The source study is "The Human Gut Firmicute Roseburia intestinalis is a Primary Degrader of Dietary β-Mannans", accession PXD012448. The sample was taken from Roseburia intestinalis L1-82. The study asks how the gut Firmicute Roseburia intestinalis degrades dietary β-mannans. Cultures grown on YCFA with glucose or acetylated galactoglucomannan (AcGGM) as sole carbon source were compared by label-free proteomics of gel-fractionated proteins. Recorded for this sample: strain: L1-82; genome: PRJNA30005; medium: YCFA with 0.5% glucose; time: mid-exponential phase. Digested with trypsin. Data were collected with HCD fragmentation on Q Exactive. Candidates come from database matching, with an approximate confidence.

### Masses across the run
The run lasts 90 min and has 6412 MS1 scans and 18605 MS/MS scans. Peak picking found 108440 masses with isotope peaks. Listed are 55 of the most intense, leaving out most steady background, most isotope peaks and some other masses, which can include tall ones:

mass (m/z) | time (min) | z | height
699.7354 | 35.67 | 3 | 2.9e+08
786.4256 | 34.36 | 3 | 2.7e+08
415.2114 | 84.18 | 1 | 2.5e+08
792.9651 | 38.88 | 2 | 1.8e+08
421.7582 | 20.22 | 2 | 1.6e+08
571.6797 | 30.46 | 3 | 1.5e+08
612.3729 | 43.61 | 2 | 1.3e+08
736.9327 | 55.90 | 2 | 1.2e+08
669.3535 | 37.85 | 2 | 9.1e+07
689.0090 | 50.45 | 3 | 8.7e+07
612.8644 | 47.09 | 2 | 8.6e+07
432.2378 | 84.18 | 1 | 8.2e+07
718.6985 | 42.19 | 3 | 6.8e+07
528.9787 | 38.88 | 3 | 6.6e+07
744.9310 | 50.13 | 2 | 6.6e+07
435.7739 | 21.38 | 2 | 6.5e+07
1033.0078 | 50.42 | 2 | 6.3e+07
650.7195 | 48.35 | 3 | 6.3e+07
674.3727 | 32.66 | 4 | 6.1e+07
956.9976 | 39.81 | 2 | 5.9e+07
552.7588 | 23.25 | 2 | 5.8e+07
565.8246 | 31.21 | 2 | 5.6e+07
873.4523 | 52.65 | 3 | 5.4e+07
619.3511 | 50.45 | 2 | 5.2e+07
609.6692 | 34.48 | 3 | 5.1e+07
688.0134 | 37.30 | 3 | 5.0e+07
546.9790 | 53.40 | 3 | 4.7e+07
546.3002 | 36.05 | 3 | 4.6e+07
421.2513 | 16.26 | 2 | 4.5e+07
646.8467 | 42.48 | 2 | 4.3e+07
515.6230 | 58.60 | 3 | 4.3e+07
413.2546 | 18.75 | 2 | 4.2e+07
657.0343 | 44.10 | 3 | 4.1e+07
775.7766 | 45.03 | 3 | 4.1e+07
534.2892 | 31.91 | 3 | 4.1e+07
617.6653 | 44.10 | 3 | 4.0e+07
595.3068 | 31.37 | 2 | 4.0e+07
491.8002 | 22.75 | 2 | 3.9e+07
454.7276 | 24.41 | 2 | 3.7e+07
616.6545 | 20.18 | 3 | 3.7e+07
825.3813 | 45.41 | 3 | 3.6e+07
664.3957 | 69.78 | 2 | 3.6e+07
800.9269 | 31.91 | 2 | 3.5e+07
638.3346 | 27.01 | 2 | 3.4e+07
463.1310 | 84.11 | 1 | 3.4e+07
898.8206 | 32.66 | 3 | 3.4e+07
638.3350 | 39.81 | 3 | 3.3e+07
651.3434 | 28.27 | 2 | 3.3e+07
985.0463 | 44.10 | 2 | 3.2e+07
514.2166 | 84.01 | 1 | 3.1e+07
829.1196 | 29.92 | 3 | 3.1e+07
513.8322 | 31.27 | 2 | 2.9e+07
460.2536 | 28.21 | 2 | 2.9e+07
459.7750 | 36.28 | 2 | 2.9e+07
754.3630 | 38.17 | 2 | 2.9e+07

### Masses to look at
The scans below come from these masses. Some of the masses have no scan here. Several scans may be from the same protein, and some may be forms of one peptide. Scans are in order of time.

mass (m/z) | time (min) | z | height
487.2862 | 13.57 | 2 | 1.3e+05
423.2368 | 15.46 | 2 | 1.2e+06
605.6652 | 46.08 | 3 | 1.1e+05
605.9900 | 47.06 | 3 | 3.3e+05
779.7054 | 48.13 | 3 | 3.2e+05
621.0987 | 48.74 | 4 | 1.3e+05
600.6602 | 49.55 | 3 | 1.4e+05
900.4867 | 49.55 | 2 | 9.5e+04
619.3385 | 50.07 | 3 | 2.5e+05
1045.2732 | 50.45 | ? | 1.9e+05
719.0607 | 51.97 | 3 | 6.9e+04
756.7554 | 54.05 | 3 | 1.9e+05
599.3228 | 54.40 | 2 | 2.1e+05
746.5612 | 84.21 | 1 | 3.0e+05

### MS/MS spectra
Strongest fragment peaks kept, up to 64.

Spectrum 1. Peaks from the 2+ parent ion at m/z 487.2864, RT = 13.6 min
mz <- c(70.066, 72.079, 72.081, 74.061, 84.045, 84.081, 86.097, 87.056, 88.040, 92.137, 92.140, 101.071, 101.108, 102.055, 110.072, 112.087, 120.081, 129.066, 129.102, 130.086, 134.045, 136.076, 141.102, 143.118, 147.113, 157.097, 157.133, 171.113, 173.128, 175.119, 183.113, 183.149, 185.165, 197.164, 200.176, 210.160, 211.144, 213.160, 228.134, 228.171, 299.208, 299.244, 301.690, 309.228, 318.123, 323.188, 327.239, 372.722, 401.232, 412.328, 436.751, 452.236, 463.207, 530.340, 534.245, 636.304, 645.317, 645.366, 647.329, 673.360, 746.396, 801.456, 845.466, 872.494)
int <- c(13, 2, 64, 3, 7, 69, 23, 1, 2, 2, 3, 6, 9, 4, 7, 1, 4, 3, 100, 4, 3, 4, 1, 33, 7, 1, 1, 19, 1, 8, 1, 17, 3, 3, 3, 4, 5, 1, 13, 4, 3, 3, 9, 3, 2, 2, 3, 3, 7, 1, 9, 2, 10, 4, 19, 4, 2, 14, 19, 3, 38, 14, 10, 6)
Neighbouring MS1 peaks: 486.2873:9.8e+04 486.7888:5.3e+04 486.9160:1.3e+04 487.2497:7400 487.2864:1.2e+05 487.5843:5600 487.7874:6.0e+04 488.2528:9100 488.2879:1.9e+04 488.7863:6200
Leading candidate: KVVLAGAC(+57.02)R - confident
Protein: Acetyl-CoA acetyltransferase (ROSINTL182_05039, C7G582)
Annotated peaks:
84.081	immonium K-NH3
72.081	immonium V
746.396	y(7)
86.097	immonium L/I
534.245	y(5)
647.329	y(6)
845.466	y(8)
463.207	y(4)
101.108	a(1)
175.119	y(1)
211.144	b(2)-NH3
228.171	b(2)
210.160	b(2)-H2O
200.176	a(2)
327.239	b(3)
309.228	b(3)-H2O
299.244	a(3)
318.123	y(2)-NH3
112.087	immonium R-NH3

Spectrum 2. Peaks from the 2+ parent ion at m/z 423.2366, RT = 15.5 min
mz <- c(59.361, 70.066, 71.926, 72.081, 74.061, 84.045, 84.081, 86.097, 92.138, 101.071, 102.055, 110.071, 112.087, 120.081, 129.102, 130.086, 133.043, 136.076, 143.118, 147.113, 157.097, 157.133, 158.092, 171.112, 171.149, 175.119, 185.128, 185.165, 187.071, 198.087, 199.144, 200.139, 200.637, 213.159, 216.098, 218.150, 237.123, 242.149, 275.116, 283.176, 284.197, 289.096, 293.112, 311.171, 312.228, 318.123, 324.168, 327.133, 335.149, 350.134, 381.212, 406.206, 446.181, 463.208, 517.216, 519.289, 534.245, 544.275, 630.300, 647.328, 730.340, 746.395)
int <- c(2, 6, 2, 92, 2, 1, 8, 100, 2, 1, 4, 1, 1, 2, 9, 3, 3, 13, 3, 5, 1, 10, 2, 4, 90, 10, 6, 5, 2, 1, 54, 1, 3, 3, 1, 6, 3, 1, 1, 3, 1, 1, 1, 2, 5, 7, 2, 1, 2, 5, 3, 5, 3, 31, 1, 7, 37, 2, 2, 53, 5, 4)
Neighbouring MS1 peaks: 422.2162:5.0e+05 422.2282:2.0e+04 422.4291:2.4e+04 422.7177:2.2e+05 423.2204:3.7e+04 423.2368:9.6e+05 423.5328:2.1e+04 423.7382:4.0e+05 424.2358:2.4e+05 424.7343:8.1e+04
Relative to scan 1, this peptide measures about 128.10 Da lighter. The peaks in common include that scan's y(1), y(4), y(5), y(6) and y(7). Moved by the same mass: that scan's b(3) to 199.144 (b(2) here).
Leading candidate: VVLAGAC(+57.02)R - confident
Protein: Acetyl-CoA acetyltransferase (ROSINTL182_05039, C7G582)
Annotated peaks:
86.097	immonium L/I
72.081	immonium V
171.149	a(2)
199.144	b(2)
647.328	y(6)
534.245	y(5)
463.208	y(4)
175.119	y(1)
157.133	internal-LA-CO
318.123	y(2)-NH3
185.128	internal-LA
185.165	internal-VL-CO
312.228	b(3)
746.395	y(7)
446.181	y(4)-NH3
133.043	immonium C(cam)
213.159	internal-VL
158.092	y(1)-NH3
630.300	y(6)-NH3
324.168	y(6) 2+
335.149	y(2)
517.216	y(5)-NH3
289.096	internal-GAC(+57.02)
242.149	internal-LAG
284.197	internal-VLA
112.087	immonium R-NH3

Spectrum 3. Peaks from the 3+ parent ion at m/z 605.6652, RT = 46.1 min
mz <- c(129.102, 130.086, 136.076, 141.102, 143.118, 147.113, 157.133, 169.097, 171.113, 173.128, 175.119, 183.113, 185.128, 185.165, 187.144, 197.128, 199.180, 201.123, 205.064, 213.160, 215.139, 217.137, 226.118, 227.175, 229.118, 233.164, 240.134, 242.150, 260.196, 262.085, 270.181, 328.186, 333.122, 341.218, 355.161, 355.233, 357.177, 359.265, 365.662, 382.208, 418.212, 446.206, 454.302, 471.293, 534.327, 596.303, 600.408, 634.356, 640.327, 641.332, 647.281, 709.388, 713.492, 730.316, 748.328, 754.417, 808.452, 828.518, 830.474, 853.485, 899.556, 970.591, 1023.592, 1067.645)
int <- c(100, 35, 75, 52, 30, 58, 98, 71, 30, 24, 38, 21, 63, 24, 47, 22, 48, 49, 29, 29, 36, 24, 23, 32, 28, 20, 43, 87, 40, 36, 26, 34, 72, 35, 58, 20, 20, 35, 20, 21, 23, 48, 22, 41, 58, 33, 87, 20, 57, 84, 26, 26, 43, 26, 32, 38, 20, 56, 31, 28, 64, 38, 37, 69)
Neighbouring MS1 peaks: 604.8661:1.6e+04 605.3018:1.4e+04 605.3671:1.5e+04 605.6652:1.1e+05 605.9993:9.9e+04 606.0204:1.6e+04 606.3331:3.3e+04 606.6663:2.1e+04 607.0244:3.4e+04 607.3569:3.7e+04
Leading candidate: M(+15.99)GGALSNTPAADLGAIVIK - confident
Protein: Acetyl-CoA acetyltransferase (ROSINTL182_05039, C7G582)
Annotated peaks:
129.102	y(1)-H2O
242.150	internal-GAL
600.408	y(6)
333.122	b(4)
1067.645	y(11)
899.556	y(9)
355.161	internal-PAAD
147.113	y(1)
534.327	y(11) 2+
828.518	y(8)
446.206	b(5)
240.134	internal-PAA
713.492	y(7)
260.196	y(2)
970.591	y(10)
262.085	b(3)
341.218	internal-GAIV
359.265	y(3)
130.086	y(1)-NH3
748.328	b(8)
205.064	b(2)
647.281	b(7)
730.316	b(8)-H2O
418.212	a(5)
382.208	b(5)-CH4SO
357.177	internal-ADLG
355.233	internal-LGAI

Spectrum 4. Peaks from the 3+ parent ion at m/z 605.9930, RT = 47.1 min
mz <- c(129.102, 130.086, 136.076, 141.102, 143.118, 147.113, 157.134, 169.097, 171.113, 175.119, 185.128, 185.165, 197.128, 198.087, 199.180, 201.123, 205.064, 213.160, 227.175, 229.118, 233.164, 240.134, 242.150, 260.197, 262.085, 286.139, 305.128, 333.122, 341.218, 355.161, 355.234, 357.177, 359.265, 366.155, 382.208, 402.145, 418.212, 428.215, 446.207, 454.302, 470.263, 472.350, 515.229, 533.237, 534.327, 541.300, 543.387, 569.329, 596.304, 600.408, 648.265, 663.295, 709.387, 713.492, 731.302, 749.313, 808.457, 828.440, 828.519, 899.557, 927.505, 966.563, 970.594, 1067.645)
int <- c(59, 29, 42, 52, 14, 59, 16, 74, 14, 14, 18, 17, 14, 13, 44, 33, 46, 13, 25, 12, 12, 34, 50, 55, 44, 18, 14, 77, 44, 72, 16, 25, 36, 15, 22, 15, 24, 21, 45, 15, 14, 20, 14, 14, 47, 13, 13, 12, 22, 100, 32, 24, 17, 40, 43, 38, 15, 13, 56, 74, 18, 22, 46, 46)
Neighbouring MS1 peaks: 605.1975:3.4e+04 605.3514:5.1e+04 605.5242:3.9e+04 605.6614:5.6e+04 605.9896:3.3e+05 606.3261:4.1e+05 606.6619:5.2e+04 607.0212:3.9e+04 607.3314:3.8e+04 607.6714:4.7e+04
Against scan 3, the neutral mass is about 0.98 Da heavier. Shared peaks include that scan's y(3), y(6), y(7), y(8), y(9), y(10), y(11) and y(11) 2+. Shifted by that mass: scan 3's b(7) to 648.265, b(8) to 749.313.
Leading candidate: M(+15.99)GGALSN(+0.98)TPAADLGAIVIK - probable
Protein: Acetyl-CoA acetyltransferase (ROSINTL182_05039, C7G582)
Annotated peaks:
600.408	y(6)
333.122	b(4)
899.557	y(9)
169.097	internal-PA
355.161	internal-PAAD
147.113	y(1)
129.102	y(1)-H2O
828.519	y(8)
260.197	y(2)
141.102	internal-PA-CO
242.150	internal-GAL
534.327	y(11) 2+
970.594	y(10)
205.064	b(2)
1067.645	y(11)
446.207	b(5)
341.218	internal-GAIV
262.085	b(3)
731.302	b(8)-H2O
713.492	y(7)
749.313	b(8)
359.265	y(3)
240.134	internal-PAA
201.123	internal-LS
648.265	b(7)
130.086	y(1)-NH3
357.177	internal-ADLG
418.212	a(5)
382.208	b(5)-CH4SO
472.350	y(4)
185.128	internal-AL
286.139	internal-DLG
185.165	internal-IV-CO
157.134	internal-AL-CO
355.234	internal-LGAI
533.237	b(6)
171.113	internal-LG
143.118	internal-LG-CO
305.128	a(4)
515.229	b(6)-H2O
213.160	internal-IV
198.087	b(3)-CH4SO
543.387	y(5)
229.118	internal-DL

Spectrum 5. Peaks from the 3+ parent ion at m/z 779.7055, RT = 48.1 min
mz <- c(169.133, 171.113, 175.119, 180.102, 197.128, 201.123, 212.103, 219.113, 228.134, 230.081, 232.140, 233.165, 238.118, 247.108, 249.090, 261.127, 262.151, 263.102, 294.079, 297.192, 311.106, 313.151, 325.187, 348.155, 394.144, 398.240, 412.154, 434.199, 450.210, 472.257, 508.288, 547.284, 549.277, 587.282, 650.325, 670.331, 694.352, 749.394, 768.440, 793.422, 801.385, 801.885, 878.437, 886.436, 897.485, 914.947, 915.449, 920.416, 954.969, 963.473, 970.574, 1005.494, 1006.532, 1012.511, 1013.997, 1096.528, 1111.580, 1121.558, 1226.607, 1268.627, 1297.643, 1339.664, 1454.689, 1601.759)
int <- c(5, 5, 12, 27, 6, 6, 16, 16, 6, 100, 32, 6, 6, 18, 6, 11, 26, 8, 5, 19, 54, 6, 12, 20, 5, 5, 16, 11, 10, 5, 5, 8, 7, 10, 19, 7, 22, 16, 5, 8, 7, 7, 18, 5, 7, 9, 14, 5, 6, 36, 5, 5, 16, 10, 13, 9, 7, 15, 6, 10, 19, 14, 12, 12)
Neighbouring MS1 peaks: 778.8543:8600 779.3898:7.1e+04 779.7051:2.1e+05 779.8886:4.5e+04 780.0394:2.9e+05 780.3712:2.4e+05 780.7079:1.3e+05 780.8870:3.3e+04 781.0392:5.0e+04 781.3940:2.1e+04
Leading candidate: KFIQVDDSYFDDAVFIGDSR - probable
Protein: SGNH hydrolase-type esterase domain-containing protein (ROSINTL182_08076, C7GDS4)
Annotated peaks:
262.151	y(2)
694.352	y(6)
915.449	b(8)-H2O
175.119	y(1)
434.199	y(4)
1096.528	b(9)
547.284	y(5)
793.422	y(7)

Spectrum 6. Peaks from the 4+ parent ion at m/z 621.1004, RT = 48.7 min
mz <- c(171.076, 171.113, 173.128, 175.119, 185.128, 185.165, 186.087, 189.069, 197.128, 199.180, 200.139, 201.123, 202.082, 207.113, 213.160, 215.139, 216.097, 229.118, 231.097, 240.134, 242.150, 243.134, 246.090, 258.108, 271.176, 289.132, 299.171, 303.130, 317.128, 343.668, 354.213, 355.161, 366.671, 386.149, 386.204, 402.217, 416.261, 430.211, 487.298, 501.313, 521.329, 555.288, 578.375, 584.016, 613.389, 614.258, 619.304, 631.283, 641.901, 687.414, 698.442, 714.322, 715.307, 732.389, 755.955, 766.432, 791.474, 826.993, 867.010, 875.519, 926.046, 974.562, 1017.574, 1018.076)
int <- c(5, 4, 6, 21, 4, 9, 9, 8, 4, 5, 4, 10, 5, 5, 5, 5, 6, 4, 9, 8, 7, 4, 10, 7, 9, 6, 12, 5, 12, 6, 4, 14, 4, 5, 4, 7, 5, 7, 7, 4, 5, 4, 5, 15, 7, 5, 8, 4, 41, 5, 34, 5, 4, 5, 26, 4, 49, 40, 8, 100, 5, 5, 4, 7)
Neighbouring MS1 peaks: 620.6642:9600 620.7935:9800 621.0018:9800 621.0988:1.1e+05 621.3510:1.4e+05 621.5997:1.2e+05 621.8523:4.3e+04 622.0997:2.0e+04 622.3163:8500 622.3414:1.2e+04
Leading candidate: MGGALSNTPAADLGAIVIK(+57.02)EALRR - possible; or MGGALSNTPAADLGAIVIKE(+57.02)ALRR - unlikely
Protein: Acetyl-CoA acetyltransferase (ROSINTL182_05039, C7G582), if the peptide is right
Annotated peaks for the leading candidate:
875.519	y(16) 2+
791.474	y(14) 2+
641.901	y(11) 2+
826.993	y(15) 2+
698.442	y(12) 2+
755.955	y(13) 2+
175.119	y(1)
584.016	y(16) 3+
355.161	internal-PAAD
317.128	b(4)
299.171	internal-GGAL
201.123	internal-LS
246.090	b(3)
185.165	internal-IV-CO
186.087	internal-GGA
189.069	b(2)
867.010	y(16)-NH3 2+
240.134	internal-PAA
430.211	b(5)
258.108	internal-AAD
613.389	y(10) 2+
242.150	internal-GAL
1018.076	y(19)-NH3 2+
402.217	a(5)
289.132	a(4)
173.128	internal-LS-CO
216.097	internal-NT
202.082	internal-SN
213.160	internal-IV
303.130	internal-SNT
521.329	y(8) 2+
714.322	b(8)-H2O
614.258	b(7)-NH3
926.046	y(17) 2+
715.307	b(8)-NH3
185.128	internal-AL
229.118	internal-DL
631.283	b(7)
171.113	internal-LG
386.204	internal-K(+57.02)EA
1017.574	y(19)-H2O 2+

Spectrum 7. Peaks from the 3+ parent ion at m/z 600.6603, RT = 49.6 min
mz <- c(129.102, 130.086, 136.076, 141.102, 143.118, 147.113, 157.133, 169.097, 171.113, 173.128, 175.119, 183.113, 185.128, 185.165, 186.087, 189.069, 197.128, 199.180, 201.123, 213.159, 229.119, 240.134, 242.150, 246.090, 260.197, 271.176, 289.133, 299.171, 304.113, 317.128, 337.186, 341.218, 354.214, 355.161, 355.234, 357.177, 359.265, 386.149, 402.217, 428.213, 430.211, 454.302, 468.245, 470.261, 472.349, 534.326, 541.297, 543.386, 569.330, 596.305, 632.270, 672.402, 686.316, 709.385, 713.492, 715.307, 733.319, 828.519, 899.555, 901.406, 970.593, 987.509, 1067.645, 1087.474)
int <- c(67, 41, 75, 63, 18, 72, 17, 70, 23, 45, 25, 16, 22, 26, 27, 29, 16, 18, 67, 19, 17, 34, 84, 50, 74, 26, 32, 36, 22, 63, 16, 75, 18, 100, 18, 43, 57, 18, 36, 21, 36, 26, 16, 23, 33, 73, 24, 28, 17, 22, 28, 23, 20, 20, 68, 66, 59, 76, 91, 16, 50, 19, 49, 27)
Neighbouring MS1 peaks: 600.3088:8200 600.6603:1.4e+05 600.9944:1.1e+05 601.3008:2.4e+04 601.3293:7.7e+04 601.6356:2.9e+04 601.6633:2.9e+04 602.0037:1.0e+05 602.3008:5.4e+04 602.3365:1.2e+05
Relative to scan 4, the neutral mass is about 16.00 Da lighter. Shared peaks include scan 4's y(4), y(5), y(7), y(8), y(9), y(10), y(11) and y(11) 2+. Moved by the same mass: scan 4's b(2) to 189.069, b(3) to 246.090, b(4) to 317.128, b(5) to 430.211, b(7) to 632.270.
Leading candidate: MGGALSN(+0.98)TPAADLGAIVIK - probable
Protein: Acetyl-CoA acetyltransferase (ROSINTL182_05039, C7G582)
Annotated peaks:
355.161	internal-PAAD
899.555	y(9)
242.150	internal-GAL
828.519	y(8)
341.218	internal-GAIV
260.197	y(2)
534.326	y(11) 2+
147.113	y(1)
169.097	internal-PA
713.492	y(7)
129.102	y(1)-H2O
201.123	internal-LS
715.307	b(8)-H2O
141.102	internal-PA-CO
317.128	b(4)
733.319	b(8)
359.265	y(3)
970.593	y(10)
246.090	b(3)
1067.645	y(11)
173.128	internal-LS-CO
357.177	internal-ADLG
130.086	y(1)-NH3
430.211	b(5)
402.217	a(5)
299.171	internal-GGAL
240.134	internal-PAA
472.349	y(4)
289.133	a(4)
189.069	b(2)
632.270	b(7)
543.386	y(5)
186.087	internal-GGA
1087.474	b(12)
185.165	internal-IV-CO
171.113	internal-LG
304.113	internal-SN(+0.98)T
185.128	internal-AL
213.159	internal-IV
355.234	internal-LGAI
143.118	internal-LG-CO
229.119	internal-DL
157.133	internal-AL-CO
901.406	b(10)
183.113	internal-LS-H2O
468.245	internal-PAADL

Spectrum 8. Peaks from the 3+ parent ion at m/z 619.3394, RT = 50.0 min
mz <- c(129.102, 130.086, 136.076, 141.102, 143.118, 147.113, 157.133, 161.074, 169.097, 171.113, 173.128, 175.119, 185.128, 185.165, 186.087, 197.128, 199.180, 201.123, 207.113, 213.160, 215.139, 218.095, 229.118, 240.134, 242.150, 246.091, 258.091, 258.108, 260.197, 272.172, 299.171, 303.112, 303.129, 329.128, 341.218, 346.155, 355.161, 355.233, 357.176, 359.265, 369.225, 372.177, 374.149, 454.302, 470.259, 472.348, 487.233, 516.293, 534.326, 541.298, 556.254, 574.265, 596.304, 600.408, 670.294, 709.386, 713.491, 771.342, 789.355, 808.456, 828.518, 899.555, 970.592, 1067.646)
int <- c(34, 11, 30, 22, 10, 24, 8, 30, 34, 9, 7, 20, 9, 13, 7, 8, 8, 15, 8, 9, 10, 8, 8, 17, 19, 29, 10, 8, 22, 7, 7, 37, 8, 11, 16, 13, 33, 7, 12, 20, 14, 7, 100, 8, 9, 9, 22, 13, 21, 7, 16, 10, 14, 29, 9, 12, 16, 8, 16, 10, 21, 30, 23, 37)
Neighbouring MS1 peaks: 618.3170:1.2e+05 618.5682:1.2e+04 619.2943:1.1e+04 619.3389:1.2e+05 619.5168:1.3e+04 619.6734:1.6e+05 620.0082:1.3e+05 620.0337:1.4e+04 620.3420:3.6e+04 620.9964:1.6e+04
Relative to scan 3, the neutral mass is about 41.02 Da heavier. The peaks in common include scan 3's y(3), y(6), y(7), y(8), y(9), y(10), y(11) and y(11) 2+. Moved by the same mass: that scan's b(2) to 246.091, b(3) to 303.112, b(4) to 374.149, b(5) to 487.233, b(8) to 789.355.
Leading candidate: (+57.02)-MGGALSNTPAADLGAIVIK - likely
Protein: Acetyl-CoA acetyltransferase (ROSINTL182_05039, C7G582), if the peptide is right
Annotated peaks:
374.149	b(4)
303.112	b(3)
1067.646	y(11)
169.097	internal-PA
129.102	y(1)-H2O
355.161	internal-PAAD
161.074	a(1)
899.555	y(9)
600.408	y(6)
246.091	b(2)
147.113	y(1)
970.592	y(10)
260.197	y(2)
487.233	b(5)
141.102	internal-PA-CO
828.518	y(8)
534.326	y(11) 2+
359.265	y(3)
242.150	internal-GAL
240.134	internal-PAA
713.491	y(7)
789.355	b(8)
556.254	b(6)-H2O
341.218	internal-GAIV
201.123	internal-LS
185.165	internal-IV-CO
346.155	a(4)
357.176	internal-ADLG
130.086	y(1)-NH3
143.118	internal-LG-CO
574.265	b(6)
185.128	internal-AL
670.294	b(7)-H2O
472.348	y(4)
171.113	internal-LG
213.160	internal-IV
157.133	internal-AL-CO
258.108	internal-AAD
303.129	internal-SNT
218.095	a(2)
229.118	internal-DL
771.342	b(8)-H2O
186.087	internal-GGA
299.171	internal-GGAL
173.128	internal-LS-CO
355.233	internal-LGAI

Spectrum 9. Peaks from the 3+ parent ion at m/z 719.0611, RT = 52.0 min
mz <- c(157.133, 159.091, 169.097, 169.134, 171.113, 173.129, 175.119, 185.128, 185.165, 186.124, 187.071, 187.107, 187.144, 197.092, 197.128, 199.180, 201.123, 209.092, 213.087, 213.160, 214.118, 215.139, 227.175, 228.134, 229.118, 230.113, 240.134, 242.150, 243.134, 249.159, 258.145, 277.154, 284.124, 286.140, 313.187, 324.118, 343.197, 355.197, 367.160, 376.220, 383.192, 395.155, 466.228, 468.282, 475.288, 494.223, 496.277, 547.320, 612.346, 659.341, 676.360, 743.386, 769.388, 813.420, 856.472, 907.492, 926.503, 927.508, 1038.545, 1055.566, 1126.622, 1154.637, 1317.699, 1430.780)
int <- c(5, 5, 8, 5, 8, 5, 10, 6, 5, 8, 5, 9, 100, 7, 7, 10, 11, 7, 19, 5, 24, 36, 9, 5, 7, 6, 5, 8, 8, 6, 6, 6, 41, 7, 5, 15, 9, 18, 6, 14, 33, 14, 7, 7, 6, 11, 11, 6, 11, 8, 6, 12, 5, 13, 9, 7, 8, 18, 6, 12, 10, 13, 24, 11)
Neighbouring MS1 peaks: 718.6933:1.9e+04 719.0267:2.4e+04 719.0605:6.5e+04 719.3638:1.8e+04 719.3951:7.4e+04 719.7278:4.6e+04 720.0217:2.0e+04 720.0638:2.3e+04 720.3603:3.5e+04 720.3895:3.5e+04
Leading candidate: TLQPDAVIYVQAIMHVTQK - confident
Protein: SGNH hydrolase-type esterase domain-containing protein (ROSINTL182_08076, C7GDS4)
Annotated peaks:
187.144	a(2)
284.124	internal-PDA
215.139	b(2)
383.192	internal-PDAV
1317.699	y(11)
213.087	internal-PD
927.508	y(8)
376.220	y(3)
1154.637	y(10)
743.386	y(6)
1055.566	y(9)
496.277	internal-PDAVI
1430.780	y(12)
201.123	internal-VT
612.346	y(5)
856.472	y(7)
343.197	b(3)
242.150	internal-LQ
171.113	internal-AV
659.341	internal-PDAVIY
197.128	b(2)-H2O
286.140	internal-DAV
258.145	y(2)-NH3
475.288	y(4)
1038.545	y(9)-NH3
185.128	internal-AI
277.154	internal-IY
230.113	internal-TQ
249.159	internal-IY-CO
187.071	internal-DA
213.160	internal-VI
157.133	internal-AI-CO
313.187	internal-QAI
185.165	internal-VI-CO
173.129	internal-VT-CO
228.134	internal-VQ

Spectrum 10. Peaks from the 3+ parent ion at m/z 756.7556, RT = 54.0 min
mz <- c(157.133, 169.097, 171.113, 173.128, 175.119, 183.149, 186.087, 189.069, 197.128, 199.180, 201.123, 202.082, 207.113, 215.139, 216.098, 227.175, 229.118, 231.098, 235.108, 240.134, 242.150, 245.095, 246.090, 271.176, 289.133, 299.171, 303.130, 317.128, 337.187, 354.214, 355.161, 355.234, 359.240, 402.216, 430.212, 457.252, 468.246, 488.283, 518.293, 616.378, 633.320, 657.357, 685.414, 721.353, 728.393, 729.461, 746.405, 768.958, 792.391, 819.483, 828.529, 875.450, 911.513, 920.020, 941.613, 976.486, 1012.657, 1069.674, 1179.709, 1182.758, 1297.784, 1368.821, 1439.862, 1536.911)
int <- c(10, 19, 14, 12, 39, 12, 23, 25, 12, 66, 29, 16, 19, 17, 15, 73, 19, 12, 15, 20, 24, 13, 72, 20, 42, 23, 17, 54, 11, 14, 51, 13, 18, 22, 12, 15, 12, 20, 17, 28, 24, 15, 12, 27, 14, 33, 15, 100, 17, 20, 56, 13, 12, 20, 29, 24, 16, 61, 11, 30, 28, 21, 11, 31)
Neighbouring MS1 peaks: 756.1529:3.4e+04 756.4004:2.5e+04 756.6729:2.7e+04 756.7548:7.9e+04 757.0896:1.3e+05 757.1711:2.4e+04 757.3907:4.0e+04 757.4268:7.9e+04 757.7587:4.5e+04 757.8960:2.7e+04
Compared with scan 7, this peptide measures about 468.29 Da heavier. Shared peaks include scan 7's b(2), b(3), b(4) and b(5).
Leading candidate: MGGALSNTPAADLGAIVIKEALR - confident
Protein: Acetyl-CoA acetyltransferase (ROSINTL182_05039, C7G582)
Annotated peaks:
768.958	y(15) 2+
246.090	b(3)
1069.674	y(10)
828.529	y(7)
317.128	b(4)
355.161	internal-PAAD
289.133	a(4)
175.119	y(1)
729.461	y(6)
1536.911	y(15)
1182.758	y(11)
941.613	y(8)
201.123	internal-LS
616.378	y(5)
1297.784	y(12)
189.069	b(2)
242.150	internal-GAL
299.171	internal-GGAL
186.087	internal-GGA
402.216	a(5)
1368.821	y(13)
271.176	y(2)-NH3
819.483	y(16) 2+
488.283	y(4)
920.020	y(18) 2+
240.134	internal-PAA
229.118	internal-DL
169.097	internal-PA
359.240	y(3)
303.130	internal-SNT
202.082	internal-SN
1012.657	y(9)
216.098	internal-NT
171.113	internal-LG
355.234	internal-LGAI
468.246	internal-PAADL
911.513	y(18)-NH3 2+
173.128	internal-LS-CO
430.212	b(5)
1439.862	y(14)

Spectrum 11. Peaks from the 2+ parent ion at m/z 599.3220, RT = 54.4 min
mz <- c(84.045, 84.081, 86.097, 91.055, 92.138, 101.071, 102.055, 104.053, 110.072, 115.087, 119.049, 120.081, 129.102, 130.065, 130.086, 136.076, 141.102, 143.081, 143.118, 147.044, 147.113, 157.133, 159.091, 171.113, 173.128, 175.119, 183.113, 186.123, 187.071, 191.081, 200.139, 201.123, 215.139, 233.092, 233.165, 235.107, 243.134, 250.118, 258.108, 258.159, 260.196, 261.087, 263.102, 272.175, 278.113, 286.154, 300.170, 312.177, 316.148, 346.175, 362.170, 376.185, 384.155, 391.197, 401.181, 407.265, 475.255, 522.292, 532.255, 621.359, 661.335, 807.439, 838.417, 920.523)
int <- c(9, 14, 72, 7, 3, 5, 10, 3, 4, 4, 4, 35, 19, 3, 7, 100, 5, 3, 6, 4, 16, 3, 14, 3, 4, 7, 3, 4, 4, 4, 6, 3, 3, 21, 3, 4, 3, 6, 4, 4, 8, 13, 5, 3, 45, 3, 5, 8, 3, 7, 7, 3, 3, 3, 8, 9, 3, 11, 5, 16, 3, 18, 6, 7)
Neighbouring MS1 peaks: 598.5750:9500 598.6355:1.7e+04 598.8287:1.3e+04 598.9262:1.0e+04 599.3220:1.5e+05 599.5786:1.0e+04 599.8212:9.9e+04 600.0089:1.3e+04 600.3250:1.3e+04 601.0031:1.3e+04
Leading candidate: YNIWVDFLK - confident
Protein: SGNH hydrolase-type esterase domain-containing protein (ROSINTL182_08076, C7GDS4)
Annotated peaks:
136.076	immonium Y
86.097	immonium L/I
278.113	b(2)
120.081	immonium F
129.102	y(1)-H2O
807.439	y(6)
621.359	y(5)
147.113	y(1)
84.081	immonium K-NH3
159.091	immonium W
261.087	b(2)-NH3
522.292	y(4)
407.265	y(3)
260.196	y(2)
401.181	internal-WVD
130.086	y(1)-NH3
362.170	internal-VDF
920.523	y(7)
250.118	a(2)
300.170	internal-IW
263.102	internal-DF
235.107	internal-DF-CO
258.159	internal-WV-CO
286.154	internal-WV
272.175	internal-IW-CO
475.255	internal-VDFL
376.185	internal-DFL
391.197	b(3)

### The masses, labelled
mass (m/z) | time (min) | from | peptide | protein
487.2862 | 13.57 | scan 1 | KVVLAGAC(+57.02)R | Acetyl-CoA acetyltransferase (C7G582)
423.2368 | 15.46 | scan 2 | VVLAGAC(+57.02)R | Acetyl-CoA acetyltransferase (C7G582)
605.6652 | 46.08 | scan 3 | M(+15.99)GGALSNTPAADLGAIVIK | Acetyl-CoA acetyltransferase (C7G582)
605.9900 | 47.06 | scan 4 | M(+15.99)GGALSN(+0.98)TPAADLGAIVIK | Acetyl-CoA acetyltransferase (C7G582)
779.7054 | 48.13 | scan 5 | KFIQVDDSYFDDAVFIGDSR | SGNH hydrolase-type esterase domain-containing protein (C7GDS4)
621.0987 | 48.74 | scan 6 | MGGALSNTPAADLGAIVIK(+57.02)EALRR (uncertain) | Acetyl-CoA acetyltransferase (C7G582), if the peptide is right
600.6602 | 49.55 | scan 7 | MGGALSN(+0.98)TPAADLGAIVIK | Acetyl-CoA acetyltransferase (C7G582)
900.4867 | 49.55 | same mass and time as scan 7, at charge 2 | MGGALSN(+0.98)TPAADLGAIVIK | Acetyl-CoA acetyltransferase (C7G582)
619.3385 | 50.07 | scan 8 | (+57.02)-MGGALSNTPAADLGAIVIK (uncertain) | Acetyl-CoA acetyltransferase (C7G582), if the peptide is right
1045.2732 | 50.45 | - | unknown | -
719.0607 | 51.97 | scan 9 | TLQPDAVIYVQAIMHVTQK | SGNH hydrolase-type esterase domain-containing protein (C7GDS4)
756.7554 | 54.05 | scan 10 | MGGALSNTPAADLGAIVIKEALR | Acetyl-CoA acetyltransferase (C7G582)
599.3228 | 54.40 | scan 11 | YNIWVDFLK | SGNH hydrolase-type esterase domain-containing protein (C7GDS4)
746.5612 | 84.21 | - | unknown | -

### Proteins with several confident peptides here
- Scans 1, 2, 3, 4, 7 and 10: 4 peptides of Acetyl-CoA acetyltransferase (ROSINTL182_05039, C7G582). These scans cover residues 10-18 and 24-46 of its 399 residues. Scans 6 and 8 may belong here too.
- Scans 5, 9 and 11: 3 peptides of SGNH hydrolase-type esterase domain-containing protein (ROSINTL182_08076, C7GDS4). These scans cover residues 107-126, 209-227 and 288-296 of its 303 residues.